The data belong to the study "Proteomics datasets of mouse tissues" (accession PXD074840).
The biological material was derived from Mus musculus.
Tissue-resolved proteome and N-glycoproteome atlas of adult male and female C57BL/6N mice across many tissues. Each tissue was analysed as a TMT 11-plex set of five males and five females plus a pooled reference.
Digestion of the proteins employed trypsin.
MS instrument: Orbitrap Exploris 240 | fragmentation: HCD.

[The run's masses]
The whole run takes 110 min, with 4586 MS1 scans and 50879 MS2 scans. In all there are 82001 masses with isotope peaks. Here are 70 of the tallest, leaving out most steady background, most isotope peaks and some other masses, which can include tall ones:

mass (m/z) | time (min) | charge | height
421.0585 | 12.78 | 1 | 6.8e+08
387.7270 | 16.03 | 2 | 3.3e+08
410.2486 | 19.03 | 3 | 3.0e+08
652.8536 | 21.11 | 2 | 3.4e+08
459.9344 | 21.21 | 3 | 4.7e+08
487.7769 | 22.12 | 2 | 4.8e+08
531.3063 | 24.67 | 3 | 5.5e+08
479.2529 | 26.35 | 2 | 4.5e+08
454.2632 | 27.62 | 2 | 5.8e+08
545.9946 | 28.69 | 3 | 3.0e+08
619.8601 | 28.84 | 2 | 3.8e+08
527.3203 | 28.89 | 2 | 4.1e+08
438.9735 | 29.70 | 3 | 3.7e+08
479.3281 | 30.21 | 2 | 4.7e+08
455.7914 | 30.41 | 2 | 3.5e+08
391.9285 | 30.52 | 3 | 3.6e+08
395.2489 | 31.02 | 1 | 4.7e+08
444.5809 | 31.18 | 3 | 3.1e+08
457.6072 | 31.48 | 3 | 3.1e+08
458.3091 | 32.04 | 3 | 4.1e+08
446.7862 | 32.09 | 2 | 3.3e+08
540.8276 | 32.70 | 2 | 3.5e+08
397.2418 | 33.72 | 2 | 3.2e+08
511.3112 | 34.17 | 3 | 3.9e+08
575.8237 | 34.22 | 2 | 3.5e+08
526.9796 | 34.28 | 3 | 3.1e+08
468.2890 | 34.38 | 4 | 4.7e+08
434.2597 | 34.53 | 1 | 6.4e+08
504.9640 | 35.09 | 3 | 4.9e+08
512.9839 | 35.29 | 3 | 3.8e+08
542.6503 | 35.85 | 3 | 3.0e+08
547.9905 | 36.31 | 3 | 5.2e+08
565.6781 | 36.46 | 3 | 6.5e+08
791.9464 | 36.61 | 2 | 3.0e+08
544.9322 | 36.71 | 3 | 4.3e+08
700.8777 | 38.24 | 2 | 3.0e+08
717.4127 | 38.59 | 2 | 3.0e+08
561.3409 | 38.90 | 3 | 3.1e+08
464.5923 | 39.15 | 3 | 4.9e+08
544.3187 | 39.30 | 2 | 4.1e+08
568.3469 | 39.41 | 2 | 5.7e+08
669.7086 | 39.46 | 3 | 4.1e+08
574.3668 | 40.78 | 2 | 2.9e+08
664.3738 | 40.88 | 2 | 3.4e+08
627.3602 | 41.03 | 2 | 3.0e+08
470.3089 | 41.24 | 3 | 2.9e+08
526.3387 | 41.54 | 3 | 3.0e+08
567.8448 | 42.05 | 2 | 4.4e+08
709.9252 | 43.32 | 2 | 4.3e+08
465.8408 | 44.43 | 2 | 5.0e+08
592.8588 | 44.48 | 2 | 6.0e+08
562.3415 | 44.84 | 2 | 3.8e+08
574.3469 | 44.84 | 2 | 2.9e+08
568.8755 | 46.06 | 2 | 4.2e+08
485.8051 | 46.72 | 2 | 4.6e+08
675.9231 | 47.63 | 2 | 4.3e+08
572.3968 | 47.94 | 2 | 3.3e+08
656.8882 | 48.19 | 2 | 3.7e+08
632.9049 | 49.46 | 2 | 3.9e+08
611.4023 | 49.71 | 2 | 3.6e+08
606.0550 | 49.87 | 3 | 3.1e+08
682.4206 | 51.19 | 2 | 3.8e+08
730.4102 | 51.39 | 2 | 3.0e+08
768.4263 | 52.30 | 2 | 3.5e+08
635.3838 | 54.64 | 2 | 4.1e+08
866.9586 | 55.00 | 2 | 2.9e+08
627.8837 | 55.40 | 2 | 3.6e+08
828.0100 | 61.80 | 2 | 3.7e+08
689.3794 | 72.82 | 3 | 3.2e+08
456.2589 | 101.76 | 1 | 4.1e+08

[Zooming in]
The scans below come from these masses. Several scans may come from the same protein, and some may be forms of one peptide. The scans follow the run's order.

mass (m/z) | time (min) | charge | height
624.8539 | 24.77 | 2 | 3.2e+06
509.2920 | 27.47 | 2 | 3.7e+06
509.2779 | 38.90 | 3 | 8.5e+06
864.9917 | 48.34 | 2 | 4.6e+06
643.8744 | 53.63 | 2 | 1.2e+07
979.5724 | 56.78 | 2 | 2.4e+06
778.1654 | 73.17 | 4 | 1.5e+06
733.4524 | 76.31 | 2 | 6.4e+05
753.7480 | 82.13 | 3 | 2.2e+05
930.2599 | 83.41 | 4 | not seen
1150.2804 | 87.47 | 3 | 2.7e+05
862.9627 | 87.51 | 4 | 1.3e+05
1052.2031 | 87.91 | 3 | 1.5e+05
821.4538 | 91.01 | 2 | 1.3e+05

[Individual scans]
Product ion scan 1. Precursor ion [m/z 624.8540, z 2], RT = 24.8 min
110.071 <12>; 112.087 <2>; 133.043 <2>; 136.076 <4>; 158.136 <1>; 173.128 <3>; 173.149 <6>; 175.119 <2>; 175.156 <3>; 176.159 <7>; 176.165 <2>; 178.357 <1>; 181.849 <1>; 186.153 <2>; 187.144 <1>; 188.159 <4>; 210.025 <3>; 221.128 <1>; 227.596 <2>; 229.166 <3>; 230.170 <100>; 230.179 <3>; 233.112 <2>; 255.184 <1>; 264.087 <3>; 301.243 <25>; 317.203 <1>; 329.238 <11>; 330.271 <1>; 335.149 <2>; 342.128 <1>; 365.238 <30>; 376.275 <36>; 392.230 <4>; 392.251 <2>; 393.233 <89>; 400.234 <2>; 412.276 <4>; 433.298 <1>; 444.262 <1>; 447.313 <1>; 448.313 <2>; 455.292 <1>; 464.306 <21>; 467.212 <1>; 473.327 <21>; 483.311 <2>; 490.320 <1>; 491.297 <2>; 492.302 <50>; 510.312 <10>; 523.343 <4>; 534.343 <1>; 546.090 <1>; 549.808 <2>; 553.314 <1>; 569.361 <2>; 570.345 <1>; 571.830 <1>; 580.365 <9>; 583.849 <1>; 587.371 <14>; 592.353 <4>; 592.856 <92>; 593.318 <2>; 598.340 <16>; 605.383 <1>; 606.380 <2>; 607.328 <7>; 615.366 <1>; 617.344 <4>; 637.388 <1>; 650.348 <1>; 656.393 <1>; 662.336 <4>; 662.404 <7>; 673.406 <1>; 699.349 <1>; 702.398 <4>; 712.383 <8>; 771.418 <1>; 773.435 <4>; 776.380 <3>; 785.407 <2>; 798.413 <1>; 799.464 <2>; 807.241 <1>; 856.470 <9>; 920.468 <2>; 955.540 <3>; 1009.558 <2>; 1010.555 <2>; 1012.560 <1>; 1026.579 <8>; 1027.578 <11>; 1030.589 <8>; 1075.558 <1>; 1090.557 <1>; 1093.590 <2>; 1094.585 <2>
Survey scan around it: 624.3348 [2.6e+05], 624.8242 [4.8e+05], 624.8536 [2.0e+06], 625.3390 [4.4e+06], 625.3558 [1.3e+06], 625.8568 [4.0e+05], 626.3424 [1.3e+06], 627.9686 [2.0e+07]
Explained peaks:
cleaved tag: 230.170
precursor-64^2+: 592.856
y1: 376.275
a1: 301.243
y2: 473.327
b4-64: 598.340
y3: 587.371
b1: 329.238
y6-64: 856.470
b5-64: 712.383
y5: 773.435
b2-64: 412.276
b4: 662.336
y4: 702.398
b5: 776.380
y6: 920.468
b3-64: 483.311
y3-18: 569.361
y3-17: 570.345
Candidate sequences:
1. (+229.16)-VM(+15.99)ADNPK(+229.16) 0.99

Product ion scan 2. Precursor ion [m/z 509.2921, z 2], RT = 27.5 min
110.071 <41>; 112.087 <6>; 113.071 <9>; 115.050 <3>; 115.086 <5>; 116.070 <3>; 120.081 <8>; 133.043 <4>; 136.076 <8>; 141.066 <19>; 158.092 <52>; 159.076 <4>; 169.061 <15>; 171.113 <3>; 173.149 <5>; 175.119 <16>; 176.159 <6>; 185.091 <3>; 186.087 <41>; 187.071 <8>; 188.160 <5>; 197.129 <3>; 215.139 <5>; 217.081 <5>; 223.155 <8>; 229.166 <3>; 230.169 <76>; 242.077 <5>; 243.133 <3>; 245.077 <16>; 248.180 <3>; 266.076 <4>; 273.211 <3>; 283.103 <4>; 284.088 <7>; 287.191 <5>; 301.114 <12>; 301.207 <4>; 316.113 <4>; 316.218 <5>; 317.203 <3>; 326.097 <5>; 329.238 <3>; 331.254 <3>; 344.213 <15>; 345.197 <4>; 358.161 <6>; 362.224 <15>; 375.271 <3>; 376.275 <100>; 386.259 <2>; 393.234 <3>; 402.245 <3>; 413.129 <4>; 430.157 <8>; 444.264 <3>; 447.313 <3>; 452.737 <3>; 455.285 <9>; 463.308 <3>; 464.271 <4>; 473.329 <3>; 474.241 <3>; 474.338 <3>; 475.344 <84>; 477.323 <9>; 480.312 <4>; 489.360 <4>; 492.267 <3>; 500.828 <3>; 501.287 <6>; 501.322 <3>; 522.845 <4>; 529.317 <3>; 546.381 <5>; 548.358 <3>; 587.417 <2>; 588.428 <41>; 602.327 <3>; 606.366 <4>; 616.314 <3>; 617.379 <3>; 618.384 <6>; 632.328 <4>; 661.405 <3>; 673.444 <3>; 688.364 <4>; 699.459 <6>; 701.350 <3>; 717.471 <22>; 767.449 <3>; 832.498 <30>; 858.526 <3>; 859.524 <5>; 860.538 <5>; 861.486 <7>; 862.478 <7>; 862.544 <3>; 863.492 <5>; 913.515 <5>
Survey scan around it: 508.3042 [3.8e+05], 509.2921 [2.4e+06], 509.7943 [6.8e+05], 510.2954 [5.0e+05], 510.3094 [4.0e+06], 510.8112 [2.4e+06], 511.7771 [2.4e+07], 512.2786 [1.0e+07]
Explained peaks:
y1: 376.275
y2: 475.344
cleaved tag: 230.169
a2: 158.092
b2: 186.087
y3: 588.428
y5: 832.498
y4: 717.471
int. DE: 245.077
b2-17: 169.061
b3: 301.114
int. AD: 187.071
b4: 430.157
b3-17: 284.088
y4-18: 699.459
int. DEL: 358.161
int. EL-28: 215.139
int. DE-28: 217.081
b3-18: 283.103
b4-17: 413.129
int. ADE: 316.113
int. AD-28: 159.076
int. EL: 243.133
Candidate sequences:
1. NADELVK(+229.16) 0.98

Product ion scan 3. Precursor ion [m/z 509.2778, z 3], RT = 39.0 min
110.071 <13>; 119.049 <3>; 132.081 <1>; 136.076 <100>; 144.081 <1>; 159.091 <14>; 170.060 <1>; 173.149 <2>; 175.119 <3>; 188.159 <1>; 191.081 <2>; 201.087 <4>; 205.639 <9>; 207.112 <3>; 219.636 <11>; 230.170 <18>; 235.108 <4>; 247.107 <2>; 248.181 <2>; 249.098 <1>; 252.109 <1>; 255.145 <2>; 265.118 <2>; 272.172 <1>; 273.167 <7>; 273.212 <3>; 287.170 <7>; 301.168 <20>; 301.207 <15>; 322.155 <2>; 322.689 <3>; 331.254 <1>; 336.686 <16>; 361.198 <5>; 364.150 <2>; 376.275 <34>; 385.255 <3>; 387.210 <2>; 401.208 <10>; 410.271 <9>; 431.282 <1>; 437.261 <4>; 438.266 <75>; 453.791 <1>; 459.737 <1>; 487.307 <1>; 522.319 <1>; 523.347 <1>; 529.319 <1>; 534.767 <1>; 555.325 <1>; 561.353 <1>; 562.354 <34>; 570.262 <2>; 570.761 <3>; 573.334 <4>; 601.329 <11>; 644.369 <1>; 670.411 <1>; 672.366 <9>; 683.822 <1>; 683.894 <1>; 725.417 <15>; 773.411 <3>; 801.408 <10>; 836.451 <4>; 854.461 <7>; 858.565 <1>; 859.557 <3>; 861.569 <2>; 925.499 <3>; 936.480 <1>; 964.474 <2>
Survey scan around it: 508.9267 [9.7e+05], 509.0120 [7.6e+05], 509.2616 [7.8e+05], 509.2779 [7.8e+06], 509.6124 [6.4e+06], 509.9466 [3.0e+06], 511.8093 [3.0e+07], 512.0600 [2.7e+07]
Explained peaks:
imm. Y: 136.076
b2: 438.266
y2: 562.354
y1: 376.275
b3^2+: 301.168
cleaved tag: 230.170
b4^2+: 336.686
y3: 725.417
b1: 301.207
imm. W: 159.091
imm. H: 110.071
b2^2+: 219.636
b3: 601.329
b5^2+: 401.208
b5: 801.408
b4: 672.366
a2: 410.271
y2-17^2+: 273.167
y4: 854.461
y4-18: 836.451
int. YA: 235.108
a3: 573.334
int. AE: 201.087
y5: 925.499
a1: 273.212
a5: 773.411
int. YA-28: 207.112
int. YAE: 364.150
b6: 964.474
a6: 936.480
a4: 644.369
Candidate sequences:
1. (+229.16)-AHYAEYWK(+229.16) 0.99

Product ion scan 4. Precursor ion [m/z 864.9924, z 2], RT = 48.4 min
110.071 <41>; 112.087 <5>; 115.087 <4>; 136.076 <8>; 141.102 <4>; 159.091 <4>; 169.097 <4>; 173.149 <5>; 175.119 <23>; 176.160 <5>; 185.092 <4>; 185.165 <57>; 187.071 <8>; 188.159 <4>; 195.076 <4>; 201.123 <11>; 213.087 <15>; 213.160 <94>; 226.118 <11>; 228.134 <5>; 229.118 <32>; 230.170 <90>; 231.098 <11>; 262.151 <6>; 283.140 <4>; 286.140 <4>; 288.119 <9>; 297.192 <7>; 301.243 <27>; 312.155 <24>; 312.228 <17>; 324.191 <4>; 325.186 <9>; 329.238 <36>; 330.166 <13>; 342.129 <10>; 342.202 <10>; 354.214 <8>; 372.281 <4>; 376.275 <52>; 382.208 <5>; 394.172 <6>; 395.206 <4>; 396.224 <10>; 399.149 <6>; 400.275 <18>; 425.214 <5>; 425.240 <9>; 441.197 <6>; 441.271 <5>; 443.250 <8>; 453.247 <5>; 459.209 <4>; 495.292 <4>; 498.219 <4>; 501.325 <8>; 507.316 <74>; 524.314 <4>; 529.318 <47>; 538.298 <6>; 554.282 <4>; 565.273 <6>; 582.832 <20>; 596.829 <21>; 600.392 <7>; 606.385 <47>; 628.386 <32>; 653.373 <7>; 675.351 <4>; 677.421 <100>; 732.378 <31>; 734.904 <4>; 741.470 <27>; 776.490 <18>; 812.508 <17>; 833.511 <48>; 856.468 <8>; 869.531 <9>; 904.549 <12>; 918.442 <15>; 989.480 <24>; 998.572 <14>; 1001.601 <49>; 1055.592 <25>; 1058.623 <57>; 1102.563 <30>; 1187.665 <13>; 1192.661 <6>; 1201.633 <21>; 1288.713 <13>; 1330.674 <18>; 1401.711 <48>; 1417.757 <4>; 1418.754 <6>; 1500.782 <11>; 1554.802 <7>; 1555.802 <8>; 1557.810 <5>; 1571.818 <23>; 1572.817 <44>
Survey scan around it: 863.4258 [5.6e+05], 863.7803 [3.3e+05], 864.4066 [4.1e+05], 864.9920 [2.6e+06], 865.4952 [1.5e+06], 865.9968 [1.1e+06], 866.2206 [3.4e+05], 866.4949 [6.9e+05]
Explained peaks:
y4: 677.421
b2: 213.160
cleaved tag: 230.170
y2: 507.316
a2: 185.165
y9: 1058.623
y1: 376.275
y8: 1001.601
y6: 833.511
y3: 606.385
int. VET-18: 312.155
y5: 776.490
b3: 312.228
y10: 1187.665
int. VET: 330.166
y11: 1288.713
y7: 904.549
int. GPA: 226.118
int. PAGVA: 396.224
int. LVE: 342.202
int. PAGV: 325.186
int. TEG: 288.119
int. LVET: 443.250
y12 isotope: 1418.754
b4: 441.271
int. AGV: 228.134
y12: 1417.757
int. VETE: 459.209
int. GPAG: 283.140
int. PAGVAV: 495.292
int. LVE-18: 324.191
Candidate sequences:
1. VLVETEGPAGVAVMK(+229.16) 0.99

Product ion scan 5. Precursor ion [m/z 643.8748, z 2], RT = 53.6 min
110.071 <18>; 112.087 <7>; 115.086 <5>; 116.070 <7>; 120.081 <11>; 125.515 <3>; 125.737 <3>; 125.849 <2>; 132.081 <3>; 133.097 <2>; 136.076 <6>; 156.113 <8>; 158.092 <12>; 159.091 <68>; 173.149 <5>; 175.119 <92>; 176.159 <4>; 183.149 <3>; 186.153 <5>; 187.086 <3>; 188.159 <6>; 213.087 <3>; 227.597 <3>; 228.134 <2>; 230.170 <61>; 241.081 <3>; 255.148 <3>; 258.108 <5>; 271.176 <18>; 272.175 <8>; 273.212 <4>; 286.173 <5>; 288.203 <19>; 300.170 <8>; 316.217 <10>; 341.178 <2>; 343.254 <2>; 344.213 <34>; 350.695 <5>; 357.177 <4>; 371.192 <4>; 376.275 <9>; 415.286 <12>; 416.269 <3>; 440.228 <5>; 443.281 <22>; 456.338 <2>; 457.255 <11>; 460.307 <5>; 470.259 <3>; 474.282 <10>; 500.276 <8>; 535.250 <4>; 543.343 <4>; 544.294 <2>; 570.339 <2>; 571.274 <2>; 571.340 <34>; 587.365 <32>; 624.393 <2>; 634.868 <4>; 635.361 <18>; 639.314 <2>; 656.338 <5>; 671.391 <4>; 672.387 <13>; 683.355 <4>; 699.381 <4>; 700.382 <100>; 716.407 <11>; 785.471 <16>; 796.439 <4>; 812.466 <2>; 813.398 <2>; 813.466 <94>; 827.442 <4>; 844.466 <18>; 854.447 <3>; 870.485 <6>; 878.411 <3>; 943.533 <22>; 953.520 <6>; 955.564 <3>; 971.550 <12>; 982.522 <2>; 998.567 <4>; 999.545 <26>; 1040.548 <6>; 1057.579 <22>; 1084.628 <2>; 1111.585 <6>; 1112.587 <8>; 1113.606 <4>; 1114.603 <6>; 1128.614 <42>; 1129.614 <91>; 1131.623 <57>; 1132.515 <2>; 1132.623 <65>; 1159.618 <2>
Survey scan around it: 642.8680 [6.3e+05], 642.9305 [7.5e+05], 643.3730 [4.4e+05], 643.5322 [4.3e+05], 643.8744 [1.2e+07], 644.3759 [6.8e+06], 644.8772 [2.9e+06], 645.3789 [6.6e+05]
Explained peaks:
b4: 700.382
b5: 813.466
y1: 175.119
imm. W: 159.091
cleaved tag: 230.170
b1: 344.213
b3: 571.340
y4: 587.365
b6: 999.545
y7: 943.533
b2: 443.281
y2: 288.203
y6: 844.466
y2-17: 271.176
precursor-17^2+: 635.361
a5: 785.471
a4: 672.387
a6: 971.550
y1-17: 158.092
a2: 415.286
y5: 716.407
y3-17: 457.255
y3: 474.282
a1: 316.217
int. LW-28: 272.175
int. LW: 300.170
imm. R-17: 112.087
int. QE: 258.108
b5-17: 796.439
int. VQE: 357.177
precursor-18^2+: 634.868
a3: 543.343
y5-17: 699.381
b4-17: 683.355
int. QEL: 371.192
y6-17: 827.442
int. VQEL: 470.259
y4-17: 570.339
int. VQ: 228.134
b6-17: 982.522
Candidate sequences:
1. (+229.16)-NVQELWLR 0.99

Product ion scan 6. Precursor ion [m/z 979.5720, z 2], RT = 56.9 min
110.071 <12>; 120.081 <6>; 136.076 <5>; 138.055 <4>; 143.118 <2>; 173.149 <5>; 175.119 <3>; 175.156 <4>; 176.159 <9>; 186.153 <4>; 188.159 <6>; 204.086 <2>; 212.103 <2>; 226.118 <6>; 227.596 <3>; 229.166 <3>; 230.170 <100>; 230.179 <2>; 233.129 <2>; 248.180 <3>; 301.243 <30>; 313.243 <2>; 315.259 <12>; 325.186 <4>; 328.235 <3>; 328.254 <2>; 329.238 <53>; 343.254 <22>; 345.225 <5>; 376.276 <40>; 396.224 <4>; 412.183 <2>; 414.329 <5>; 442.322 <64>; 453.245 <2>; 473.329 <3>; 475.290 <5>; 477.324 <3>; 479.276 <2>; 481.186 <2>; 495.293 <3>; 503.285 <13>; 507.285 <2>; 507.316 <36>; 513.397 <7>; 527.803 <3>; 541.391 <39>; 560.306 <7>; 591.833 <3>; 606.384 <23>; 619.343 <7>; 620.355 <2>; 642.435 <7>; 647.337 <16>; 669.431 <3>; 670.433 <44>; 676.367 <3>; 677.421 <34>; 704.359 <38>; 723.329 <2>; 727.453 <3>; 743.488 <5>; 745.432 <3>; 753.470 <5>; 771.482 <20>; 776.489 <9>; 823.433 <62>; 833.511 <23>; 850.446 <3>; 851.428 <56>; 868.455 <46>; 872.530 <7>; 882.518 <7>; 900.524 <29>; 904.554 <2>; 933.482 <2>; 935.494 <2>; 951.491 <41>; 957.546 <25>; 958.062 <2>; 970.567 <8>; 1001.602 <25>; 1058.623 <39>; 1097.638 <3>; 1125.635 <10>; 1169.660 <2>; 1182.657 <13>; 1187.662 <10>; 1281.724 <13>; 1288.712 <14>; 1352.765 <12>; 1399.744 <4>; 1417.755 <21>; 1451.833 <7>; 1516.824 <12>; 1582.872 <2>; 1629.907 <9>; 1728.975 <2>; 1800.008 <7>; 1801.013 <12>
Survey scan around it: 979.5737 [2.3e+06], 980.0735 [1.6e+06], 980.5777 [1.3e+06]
Relative to scan 4, the neutral mass is about 229.16 Da heavier. Shared peaks include that scan's y5, y6, y7, y8, y9, y10, y11 and y12. Shifted by that mass: scan 4's b2 to 442.322, b3 to 541.391, b4 to 670.433.
Explained peaks:
cleaved tag: 230.170
b2: 442.322
b1: 329.238
b4: 670.433
y1: 376.276
b3: 541.391
y9: 1058.623
y2: 507.316
y4: 677.421
a1: 301.243
b6: 900.524
y8: 1001.602
b7: 957.546
y6: 833.511
y3: 606.384
y12: 1417.755
b5: 771.482
y11: 1288.712
b11: 1281.724
b10: 1182.657
b12: 1352.765
y13: 1516.824
b9: 1125.635
y10: 1187.662
y14: 1629.907
y5: 776.489
precursor-18^2+: 970.567
b6-18: 882.518
a3: 513.397
a6: 872.530
b13: 1451.833
a4: 642.435
int. GPA: 226.118
a2: 414.329
b5-18: 753.470
a5: 743.488
y12-18: 1399.744
int. PAGV: 325.186
int. PAGVA: 396.224
a9: 1097.638
int. PAGVAV: 495.293
y10-18: 1169.660
y7: 904.554
b14: 1582.872
Candidate sequences:
1. (+229.16)-VLVETEGPAGVAVMK(+229.16) 0.99

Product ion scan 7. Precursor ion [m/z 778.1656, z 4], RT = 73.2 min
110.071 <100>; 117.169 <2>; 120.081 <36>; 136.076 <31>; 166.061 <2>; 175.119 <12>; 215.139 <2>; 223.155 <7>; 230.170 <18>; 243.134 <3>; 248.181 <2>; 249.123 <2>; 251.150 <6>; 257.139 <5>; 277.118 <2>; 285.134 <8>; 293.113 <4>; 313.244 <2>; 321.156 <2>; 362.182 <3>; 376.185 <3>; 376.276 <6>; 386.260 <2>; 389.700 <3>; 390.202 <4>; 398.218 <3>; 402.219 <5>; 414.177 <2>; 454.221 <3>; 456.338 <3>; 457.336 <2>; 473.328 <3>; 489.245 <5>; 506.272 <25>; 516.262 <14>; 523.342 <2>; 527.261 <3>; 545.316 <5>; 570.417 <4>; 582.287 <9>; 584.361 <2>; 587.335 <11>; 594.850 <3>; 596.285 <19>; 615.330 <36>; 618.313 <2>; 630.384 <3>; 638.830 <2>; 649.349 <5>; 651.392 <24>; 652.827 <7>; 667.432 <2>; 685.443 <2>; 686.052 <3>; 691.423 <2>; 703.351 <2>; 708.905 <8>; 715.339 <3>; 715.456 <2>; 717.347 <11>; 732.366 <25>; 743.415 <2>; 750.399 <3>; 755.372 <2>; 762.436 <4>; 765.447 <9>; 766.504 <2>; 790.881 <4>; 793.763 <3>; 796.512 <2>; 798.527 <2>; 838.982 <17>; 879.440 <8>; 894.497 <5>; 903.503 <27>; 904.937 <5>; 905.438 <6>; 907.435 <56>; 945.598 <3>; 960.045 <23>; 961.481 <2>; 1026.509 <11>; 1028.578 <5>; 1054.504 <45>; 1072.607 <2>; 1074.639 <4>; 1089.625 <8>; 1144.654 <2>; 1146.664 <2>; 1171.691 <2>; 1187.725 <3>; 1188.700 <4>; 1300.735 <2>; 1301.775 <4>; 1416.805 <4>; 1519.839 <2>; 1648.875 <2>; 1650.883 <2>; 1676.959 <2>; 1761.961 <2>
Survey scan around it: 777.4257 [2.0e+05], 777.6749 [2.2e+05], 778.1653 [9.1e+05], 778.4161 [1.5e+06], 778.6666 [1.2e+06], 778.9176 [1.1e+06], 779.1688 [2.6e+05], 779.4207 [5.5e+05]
Explained peaks:
imm. H: 110.071
b6: 907.435
b7: 1054.504
b4: 615.330
imm. F: 120.081
imm. Y: 136.076
y13^2+: 903.503
y6: 732.366
y4: 506.272
y9^2+: 651.392
y14^2+: 960.045
b8^2+: 596.285
cleaved tag: 230.170
y12^2+: 838.982
b3: 516.262
y1: 175.119
b10^2+: 717.347
a7: 1026.509
a4: 587.335
y11^2+: 765.447
y7: 1089.625
y10^2+: 708.905
int. FH: 285.134
a6: 879.440
int. HL-28: 223.155
b9^2+: 652.827
int. HL: 251.150
b13^2+ isotope: 905.438
b2: 402.219
y4-17: 489.245
y7^2+: 545.316
y13-18^2+: 894.497
b13^2+: 904.937
y15^2+: 1028.578
int. FH-28: 257.139
y19^4+: 649.349
y10: 1416.805
y8: 1188.700
int. LVK(+229.16): 570.417
int. YE: 293.113
int. LEF: 390.202
b11^2+: 790.881
y9: 1301.775
y8^2+: 594.850
int. FLD: 376.185
int. EFHL: 527.261
int. LE: 243.134
y15^3+: 686.052
int. FHL: 398.218
y6-17: 715.339
int. DLVK(+229.16): 685.443
int. EF-28: 249.123
int. EFH: 414.177
int. K(+229.16)PE: 584.361
int. LE-28: 215.139
y2-17: 321.156
int. VK(+229.16): 457.336
y12: 1676.959
y7-17: 1072.607
b14^2+: 961.481
int. EF: 277.118
Candidate sequences:
1. (+229.16)-GDNVYEFHLEFLDLVK(+229.16)PEPAYR 0.99

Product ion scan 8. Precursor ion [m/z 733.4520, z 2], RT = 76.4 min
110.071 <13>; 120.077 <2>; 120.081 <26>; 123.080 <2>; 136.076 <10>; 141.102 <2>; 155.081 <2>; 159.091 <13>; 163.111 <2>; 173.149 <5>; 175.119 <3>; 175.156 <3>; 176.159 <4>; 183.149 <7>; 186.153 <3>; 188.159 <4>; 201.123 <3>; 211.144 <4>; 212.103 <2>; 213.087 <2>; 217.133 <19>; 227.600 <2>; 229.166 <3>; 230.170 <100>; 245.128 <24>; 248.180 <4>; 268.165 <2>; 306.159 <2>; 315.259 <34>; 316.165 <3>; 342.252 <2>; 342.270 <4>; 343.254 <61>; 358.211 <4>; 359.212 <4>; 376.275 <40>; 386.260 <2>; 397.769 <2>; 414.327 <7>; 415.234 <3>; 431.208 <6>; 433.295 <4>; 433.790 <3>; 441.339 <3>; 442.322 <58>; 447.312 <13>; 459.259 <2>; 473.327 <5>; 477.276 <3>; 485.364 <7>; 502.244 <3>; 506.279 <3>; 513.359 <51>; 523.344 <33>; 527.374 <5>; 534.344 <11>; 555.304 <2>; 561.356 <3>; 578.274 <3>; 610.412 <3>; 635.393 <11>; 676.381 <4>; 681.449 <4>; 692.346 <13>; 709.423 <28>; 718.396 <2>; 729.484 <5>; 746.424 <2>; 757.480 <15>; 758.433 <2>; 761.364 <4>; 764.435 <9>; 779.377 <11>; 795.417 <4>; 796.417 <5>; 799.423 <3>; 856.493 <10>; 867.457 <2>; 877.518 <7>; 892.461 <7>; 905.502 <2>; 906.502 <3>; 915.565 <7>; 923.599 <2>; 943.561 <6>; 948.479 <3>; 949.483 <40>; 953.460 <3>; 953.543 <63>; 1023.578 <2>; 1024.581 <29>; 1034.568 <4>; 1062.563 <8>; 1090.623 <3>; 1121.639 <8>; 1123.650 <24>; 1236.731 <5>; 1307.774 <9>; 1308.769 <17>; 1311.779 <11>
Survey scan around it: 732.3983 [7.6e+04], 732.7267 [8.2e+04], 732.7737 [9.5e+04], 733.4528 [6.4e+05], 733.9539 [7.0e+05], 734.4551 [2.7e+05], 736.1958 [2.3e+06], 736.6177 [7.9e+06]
Explained peaks:
cleaved tag: 230.170
y5: 953.543
b1: 343.254
b2: 442.322
b3: 513.359
y1: 376.275
a1: 315.259
y2: 523.344
y6: 1024.581
y3: 709.423
imm. F: 120.081
y7: 1123.650
int. PF: 245.128
int. PF-28: 217.133
b5: 757.480
imm. W: 159.091
y4: 856.493
a6: 915.565
a2: 414.327
a3: 485.364
int. PFW: 431.208
b6: 943.561
a5: 729.484
int. APF: 316.165
b4: 610.412
b7: 1090.623
y5^2+: 477.276
int. PFWF: 578.274
int. APFW: 502.244
int. VAPF: 415.234
int. VAP: 268.165
Candidate sequences:
1. (+229.16)-IVAPFWFK(+229.16) 0.99

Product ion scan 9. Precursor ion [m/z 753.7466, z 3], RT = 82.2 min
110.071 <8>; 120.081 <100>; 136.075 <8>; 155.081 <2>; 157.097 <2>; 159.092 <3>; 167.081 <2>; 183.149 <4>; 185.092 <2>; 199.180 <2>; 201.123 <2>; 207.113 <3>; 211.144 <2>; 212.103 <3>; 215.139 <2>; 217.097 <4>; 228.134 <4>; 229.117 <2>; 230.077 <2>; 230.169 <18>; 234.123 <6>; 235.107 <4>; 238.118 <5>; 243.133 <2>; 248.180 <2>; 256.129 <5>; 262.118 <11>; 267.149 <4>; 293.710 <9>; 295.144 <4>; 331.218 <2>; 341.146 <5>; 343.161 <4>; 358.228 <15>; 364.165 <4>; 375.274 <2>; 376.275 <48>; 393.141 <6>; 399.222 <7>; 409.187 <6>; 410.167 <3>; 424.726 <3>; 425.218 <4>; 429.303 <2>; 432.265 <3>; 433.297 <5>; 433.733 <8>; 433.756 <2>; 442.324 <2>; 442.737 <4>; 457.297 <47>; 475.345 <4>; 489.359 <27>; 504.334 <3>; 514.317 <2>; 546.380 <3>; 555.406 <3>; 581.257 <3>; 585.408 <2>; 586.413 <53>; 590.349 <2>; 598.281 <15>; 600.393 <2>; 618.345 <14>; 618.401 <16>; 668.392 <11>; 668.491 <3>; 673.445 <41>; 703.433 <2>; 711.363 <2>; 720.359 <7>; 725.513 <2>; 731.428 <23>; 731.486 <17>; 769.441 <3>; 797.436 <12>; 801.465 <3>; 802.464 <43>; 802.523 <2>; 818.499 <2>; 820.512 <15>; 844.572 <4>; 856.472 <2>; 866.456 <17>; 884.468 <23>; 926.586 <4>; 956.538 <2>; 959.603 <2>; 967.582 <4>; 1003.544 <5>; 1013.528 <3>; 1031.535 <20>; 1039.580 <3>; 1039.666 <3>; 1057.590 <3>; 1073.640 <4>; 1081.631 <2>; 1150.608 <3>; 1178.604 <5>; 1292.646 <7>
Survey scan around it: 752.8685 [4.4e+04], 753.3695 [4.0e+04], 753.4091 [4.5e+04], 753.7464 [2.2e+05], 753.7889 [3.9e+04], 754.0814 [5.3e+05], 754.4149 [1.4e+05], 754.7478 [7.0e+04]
Explained peaks:
imm. F: 120.081
y3: 586.413
y1: 376.275
b2: 457.297
y4: 673.445
y2: 489.359
b6: 884.468
b7: 1031.535
cleaved tag: 230.169
b6-18: 866.456
y5: 820.512
b1: 358.228
b5: 797.436
b4: 668.392
int. FN: 262.118
y3^2+: 293.710
b9: 1292.646
int. FN-28: 234.123
int. FFN: 409.187
a7: 1003.544
int. PNE: 341.146
b8: 1178.604
int. FF-28: 267.149
int. SF-18: 217.097
y6: 967.582
int. SF: 235.107
int. PL-28: 183.149
int. FF: 295.144
b7-18: 1013.528
int. PN: 212.103
int. SF-28: 207.113
a8: 1150.608
a5: 769.441
int. PL: 211.144
a2: 429.303
y7: 1081.631
a6: 856.472
int. SP: 185.092
int. SP-28: 157.097
int. SP-18: 167.081
Candidate sequences:
1. (+229.16)-QVPNESFFNFFSPLK(+229.16) 0.99

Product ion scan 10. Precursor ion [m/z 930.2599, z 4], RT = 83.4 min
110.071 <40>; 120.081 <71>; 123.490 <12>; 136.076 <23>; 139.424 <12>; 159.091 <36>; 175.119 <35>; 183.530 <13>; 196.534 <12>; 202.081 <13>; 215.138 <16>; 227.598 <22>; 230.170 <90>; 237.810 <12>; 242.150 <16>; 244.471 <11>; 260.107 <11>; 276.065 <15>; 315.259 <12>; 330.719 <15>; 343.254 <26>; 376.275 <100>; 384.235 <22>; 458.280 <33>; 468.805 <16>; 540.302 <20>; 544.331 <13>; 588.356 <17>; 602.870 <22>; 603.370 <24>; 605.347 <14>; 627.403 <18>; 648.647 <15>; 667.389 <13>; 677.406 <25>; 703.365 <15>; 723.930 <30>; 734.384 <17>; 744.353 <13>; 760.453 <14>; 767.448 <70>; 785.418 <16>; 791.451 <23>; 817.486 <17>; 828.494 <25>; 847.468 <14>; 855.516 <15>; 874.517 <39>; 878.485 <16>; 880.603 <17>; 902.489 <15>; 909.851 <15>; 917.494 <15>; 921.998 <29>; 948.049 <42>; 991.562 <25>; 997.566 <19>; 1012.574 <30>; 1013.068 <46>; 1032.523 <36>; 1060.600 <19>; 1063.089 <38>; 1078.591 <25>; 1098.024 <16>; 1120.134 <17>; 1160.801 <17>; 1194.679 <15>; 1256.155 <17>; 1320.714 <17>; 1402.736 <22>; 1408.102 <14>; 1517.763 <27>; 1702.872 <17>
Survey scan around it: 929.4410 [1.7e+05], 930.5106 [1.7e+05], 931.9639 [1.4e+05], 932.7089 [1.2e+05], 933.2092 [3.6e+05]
Explained peaks:
y1: 376.275
cleaved tag: 230.170
imm. F: 120.081
y9^2+: 767.448
y13^2+ isotope: 1013.068
y12^2+: 948.049
y11^2+: 874.517
y14^2+: 1063.089
y8^2+: 723.930
y13^2+: 1012.574
b10: 1078.591
b9: 991.562
b6: 677.406
y6^2+ isotope: 603.370
b7: 791.451
b3: 384.235
y6^2+: 602.870
b10-18: 1060.600
y4: 734.384
b12: 1320.714
b8: 878.485
y5: 847.468
y3: 605.347
y7^2+: 667.389
Candidate sequences:
1. LRNPPVNSLSLEC(+57.02)LTEFTISLEK(+229.16)LENDK(+229.16) 0.99

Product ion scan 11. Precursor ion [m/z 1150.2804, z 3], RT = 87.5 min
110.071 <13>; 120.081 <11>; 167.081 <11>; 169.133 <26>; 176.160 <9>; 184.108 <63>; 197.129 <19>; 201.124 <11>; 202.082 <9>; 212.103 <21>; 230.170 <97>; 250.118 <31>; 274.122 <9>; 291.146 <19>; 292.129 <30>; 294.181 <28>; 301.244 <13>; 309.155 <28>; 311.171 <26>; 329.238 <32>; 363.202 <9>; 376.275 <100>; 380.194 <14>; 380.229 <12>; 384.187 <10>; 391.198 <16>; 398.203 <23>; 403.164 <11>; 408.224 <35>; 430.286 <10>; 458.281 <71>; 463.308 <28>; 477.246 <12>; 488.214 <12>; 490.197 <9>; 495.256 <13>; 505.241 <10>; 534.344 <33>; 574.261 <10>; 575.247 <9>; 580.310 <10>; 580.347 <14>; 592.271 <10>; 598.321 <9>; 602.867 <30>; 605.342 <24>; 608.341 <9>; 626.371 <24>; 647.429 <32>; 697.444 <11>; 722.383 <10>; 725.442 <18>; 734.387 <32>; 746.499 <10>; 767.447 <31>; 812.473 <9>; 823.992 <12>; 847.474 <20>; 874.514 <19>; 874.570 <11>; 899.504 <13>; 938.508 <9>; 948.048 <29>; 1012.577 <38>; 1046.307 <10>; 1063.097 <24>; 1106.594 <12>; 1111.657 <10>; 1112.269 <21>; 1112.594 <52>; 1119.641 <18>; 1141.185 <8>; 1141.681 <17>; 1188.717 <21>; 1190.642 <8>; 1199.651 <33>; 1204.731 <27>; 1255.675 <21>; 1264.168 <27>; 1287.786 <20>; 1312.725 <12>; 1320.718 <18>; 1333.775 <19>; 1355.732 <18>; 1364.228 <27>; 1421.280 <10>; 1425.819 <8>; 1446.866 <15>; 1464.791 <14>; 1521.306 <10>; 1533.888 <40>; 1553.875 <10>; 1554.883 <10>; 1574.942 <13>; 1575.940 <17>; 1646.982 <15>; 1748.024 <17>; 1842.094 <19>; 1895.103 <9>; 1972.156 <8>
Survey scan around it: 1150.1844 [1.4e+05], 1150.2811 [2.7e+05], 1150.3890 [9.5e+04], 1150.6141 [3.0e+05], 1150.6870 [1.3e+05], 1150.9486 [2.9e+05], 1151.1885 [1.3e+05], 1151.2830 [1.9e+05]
Relative to scan 10, the neutral mass is about 269.19 Da lighter. Shared peaks include that scan's y4, y5, y6^2+, y9^2+, y11^2+, y12^2+, y13^2+ and y14^2+. Shifted by that mass: scan 10's b6 to 408.224 (b4 here), b9 to 722.383 (b7 here).
Explained peaks:
y1: 376.275
cleaved tag: 230.170
a2: 184.108
y25^3+ isotope: 1112.594
y9: 1533.888
y13^2+: 1012.577
b4: 408.224
y16^2+: 1199.651
y4: 734.387
y9^2+: 767.447
y6^2+: 602.867
b3-17: 292.129
y12^2+: 948.048
b3: 309.155
int. PPV: 294.181
y19^2+: 1364.228
y6: 1204.731
y17^2+: 1264.168
int. PVN: 311.171
int. PV-28: 169.133
y3: 605.342
y14^2+: 1063.097
int. PVNS: 398.203
y25^3+: 1112.269
b2: 212.103
y17-17^2+: 1255.675
y5: 847.474
y11^2+: 874.514
b3-18: 291.146
y7: 1333.775
int. PV: 197.129
y18^2+: 1320.718
y15^2+: 1119.641
y19-17^2+: 1355.732
y11: 1748.024
b4-17: 391.198
y10: 1646.982
y8: 1446.866
int. PPVNS: 495.256
y10^2+: 823.992
a4: 380.229
int. LEC(+57.02): 403.164
imm. F: 120.081
int. SL: 201.124
b5-17: 505.241
b6-17: 592.271
y22^2+: 1521.306
b7: 722.383
int. PVNSLS: 598.321
int. NS: 202.082
int. C(+57.02)L: 274.122
y12: 1895.103
int. SLEC(+57.02): 490.197
int. PPVNSL: 608.341
y16-18^2+: 1190.642
Candidate sequences:
1. NPPVNSLSLEC(+57.02)LTEFTISLEK(+229.16)LENDK(+229.16) 0.99

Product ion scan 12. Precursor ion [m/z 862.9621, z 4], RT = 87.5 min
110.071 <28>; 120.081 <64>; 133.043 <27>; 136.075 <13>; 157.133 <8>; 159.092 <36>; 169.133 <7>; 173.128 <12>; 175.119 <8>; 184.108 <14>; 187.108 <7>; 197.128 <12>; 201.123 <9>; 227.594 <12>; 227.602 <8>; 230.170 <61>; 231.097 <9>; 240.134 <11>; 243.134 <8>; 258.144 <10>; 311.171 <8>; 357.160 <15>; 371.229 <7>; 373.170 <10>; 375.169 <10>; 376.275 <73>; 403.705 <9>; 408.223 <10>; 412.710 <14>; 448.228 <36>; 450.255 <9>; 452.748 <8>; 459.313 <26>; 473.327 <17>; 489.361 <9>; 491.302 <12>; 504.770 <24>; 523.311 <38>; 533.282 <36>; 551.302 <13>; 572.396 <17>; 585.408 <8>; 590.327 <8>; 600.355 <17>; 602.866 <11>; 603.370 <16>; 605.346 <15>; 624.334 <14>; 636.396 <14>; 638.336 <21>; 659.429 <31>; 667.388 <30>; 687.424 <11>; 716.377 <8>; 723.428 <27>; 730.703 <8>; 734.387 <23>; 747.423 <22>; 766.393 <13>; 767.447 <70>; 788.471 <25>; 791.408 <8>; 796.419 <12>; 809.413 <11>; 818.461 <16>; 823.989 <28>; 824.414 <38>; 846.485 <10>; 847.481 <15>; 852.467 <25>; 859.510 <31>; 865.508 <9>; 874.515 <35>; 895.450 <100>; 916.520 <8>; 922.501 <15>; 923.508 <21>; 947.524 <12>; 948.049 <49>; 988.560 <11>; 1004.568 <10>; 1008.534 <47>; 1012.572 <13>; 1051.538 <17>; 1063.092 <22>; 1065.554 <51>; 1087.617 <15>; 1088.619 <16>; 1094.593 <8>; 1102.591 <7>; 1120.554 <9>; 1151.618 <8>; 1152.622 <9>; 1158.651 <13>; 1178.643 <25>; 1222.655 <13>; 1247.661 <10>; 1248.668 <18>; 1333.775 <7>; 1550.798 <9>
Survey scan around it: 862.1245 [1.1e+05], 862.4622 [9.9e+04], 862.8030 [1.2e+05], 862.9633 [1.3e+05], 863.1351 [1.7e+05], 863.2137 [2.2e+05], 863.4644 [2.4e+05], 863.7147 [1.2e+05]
The same neutral mass as scan 11, at another charge and at about the same time. Recurring here: that scan's y6^2+, y7, y9^2+, y10^2+, y11^2+, y12^2+, y13^2+ and y14^2+.
Explained peaks:
y1: 376.275
y9^2+: 767.447
imm. F: 120.081
cleaved tag: 230.170
y12^2+: 948.049
y11^2+: 874.515
y7^2+: 667.388
y10^2+: 823.989
imm. C(cam): 133.043
y4: 734.387
y14^2+: 1063.092
b10: 1051.538
y6^2+ isotope: 603.370
b9: 922.501
y5: 847.481
int. C(+57.02)LT-18: 357.160
y3: 605.346
a2: 184.108
y13^2+: 1012.572
y20^3+: 947.524
y2: 491.302
y6^2+: 602.866
b8: 809.413
int. SLEK(+229.16): 687.424
int. C(+57.02)LT: 375.169
b4: 408.223
y11-18^2+: 865.508
y4-18: 716.377
b8-18: 791.408
int. PVN: 311.171
y7: 1333.775
Candidate sequences:
1. NPPVNSLSLEC(+57.02)LTEFTISLEK(+229.16)LENDK(+229.16) 0.99

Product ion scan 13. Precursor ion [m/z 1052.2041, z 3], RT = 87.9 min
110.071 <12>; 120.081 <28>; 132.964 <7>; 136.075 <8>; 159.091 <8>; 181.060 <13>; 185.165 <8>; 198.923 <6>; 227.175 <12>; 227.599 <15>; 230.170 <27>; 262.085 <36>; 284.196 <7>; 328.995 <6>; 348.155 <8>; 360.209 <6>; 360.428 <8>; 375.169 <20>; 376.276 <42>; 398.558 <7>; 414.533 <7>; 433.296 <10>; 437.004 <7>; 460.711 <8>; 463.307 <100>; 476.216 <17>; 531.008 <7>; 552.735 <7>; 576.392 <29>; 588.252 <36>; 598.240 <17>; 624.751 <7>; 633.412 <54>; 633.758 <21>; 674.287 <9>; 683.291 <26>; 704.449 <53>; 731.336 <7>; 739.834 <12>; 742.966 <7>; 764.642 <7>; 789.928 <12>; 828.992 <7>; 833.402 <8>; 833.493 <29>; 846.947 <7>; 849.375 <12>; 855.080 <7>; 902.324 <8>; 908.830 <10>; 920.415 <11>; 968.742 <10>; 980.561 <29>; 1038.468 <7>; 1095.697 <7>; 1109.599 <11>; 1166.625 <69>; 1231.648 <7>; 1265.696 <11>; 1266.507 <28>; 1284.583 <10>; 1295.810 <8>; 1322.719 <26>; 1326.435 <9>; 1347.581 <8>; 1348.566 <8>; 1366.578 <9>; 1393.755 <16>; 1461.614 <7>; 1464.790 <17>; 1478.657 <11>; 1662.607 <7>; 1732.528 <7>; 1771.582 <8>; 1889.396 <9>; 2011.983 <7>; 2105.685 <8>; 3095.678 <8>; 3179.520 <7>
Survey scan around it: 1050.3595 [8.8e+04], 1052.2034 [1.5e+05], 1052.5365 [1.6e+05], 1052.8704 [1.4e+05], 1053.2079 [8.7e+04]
Explained peaks: none
Candidate sequences: none found

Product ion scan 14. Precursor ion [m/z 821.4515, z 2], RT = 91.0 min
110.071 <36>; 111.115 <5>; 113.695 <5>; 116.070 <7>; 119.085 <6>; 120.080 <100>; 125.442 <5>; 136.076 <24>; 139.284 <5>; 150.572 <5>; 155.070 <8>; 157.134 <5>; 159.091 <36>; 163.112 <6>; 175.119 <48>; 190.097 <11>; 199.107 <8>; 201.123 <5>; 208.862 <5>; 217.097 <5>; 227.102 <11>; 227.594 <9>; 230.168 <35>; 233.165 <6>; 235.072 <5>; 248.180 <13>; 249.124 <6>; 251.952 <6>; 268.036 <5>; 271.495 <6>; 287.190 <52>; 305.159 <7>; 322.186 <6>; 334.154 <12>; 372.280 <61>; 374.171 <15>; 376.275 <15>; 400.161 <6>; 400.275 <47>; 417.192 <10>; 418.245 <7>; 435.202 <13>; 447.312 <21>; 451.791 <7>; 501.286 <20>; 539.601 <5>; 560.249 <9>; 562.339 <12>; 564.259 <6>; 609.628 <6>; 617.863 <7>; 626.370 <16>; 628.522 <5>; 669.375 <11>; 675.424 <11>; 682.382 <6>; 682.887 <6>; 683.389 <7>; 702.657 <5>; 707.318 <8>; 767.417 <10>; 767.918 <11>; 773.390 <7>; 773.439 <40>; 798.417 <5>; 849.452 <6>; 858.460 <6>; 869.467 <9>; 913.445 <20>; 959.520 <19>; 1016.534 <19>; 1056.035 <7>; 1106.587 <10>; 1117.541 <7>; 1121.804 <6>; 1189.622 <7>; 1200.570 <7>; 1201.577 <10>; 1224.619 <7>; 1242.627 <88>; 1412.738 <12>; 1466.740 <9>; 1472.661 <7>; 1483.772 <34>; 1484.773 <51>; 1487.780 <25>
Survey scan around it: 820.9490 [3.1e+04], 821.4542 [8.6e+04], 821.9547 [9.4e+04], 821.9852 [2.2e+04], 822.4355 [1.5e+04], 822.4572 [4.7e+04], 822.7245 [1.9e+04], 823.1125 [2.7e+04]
Explained peaks:
imm. F: 120.080
y9: 1242.627
a2: 372.280
b1: 287.190
y1: 175.119
b2: 400.275
b5: 773.439
imm. W: 159.091
cleaved tag: 230.168
b6: 959.520
y7: 1016.534
b4: 626.370
int. PEF: 374.171
int. WFT: 435.202
int. FW: 334.154
int. PE: 227.102
b7: 1106.587
int. WFT-18: 417.192
y6: 869.467
int. PEFW: 560.249
int. PEFWF: 707.318
int. PE-28: 199.107
y5: 683.389
y3-17: 418.245
y9-18: 1224.619
b8-18: 1189.622
y2-17: 305.159
y2: 322.186
int. FT: 249.124
Candidate sequences:
1. (+229.16)-GIPEFWFTIFR 0.99

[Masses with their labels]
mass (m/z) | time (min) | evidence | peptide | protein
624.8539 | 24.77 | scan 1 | (+229.16)-VM(+15.99)ADNPK(+229.16) | Eci1
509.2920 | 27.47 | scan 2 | NADELVK(+229.16) | Tcp1
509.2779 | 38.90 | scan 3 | (+229.16)-AHYAEYWK(+229.16) | Eci1
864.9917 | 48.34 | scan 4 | VLVETEGPAGVAVMK(+229.16) | Eci1
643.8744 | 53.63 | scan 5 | (+229.16)-NVQELWLR | Eci1
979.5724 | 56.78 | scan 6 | (+229.16)-VLVETEGPAGVAVMK(+229.16) | Eci1
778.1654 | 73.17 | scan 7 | (+229.16)-GDNVYEFHLEFLDLVK(+229.16)PEPAYR | Hacd3
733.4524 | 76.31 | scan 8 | (+229.16)-IVAPFWFK(+229.16) | Eci1
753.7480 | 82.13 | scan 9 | (+229.16)-QVPNESFFNFFSPLK(+229.16) | Nap1l4
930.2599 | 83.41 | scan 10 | LRNPPVNSLSLEC(+57.02)LTEFTISLEK(+229.16)LENDK(+229.16) | Eci1
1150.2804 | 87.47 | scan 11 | NPPVNSLSLEC(+57.02)LTEFTISLEK(+229.16)LENDK(+229.16) | Eci1
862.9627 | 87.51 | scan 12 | NPPVNSLSLEC(+57.02)LTEFTISLEK(+229.16)LENDK(+229.16) | Eci1
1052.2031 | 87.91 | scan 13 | not assigned | -
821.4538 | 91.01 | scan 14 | (+229.16)-GIPEFWFTIFR | Nap1l4

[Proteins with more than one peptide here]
- Scans 1, 3, 4, 5, 6, 8, 10, 11 and 12: 7 peptides of Enoyl-CoA delta isomerase 1, mitochondrial (Eci1, P42125). These scans cover residues 34-76, 106-121, 152-158 and 170-177 of its 289 residues.
- Scans 9 and 14: 2 peptides of Nucleosome assembly protein 1-like 4 (Nap1l4, Q78ZA7). These scans cover residues 158-168 and 283-297 of its 375 residues.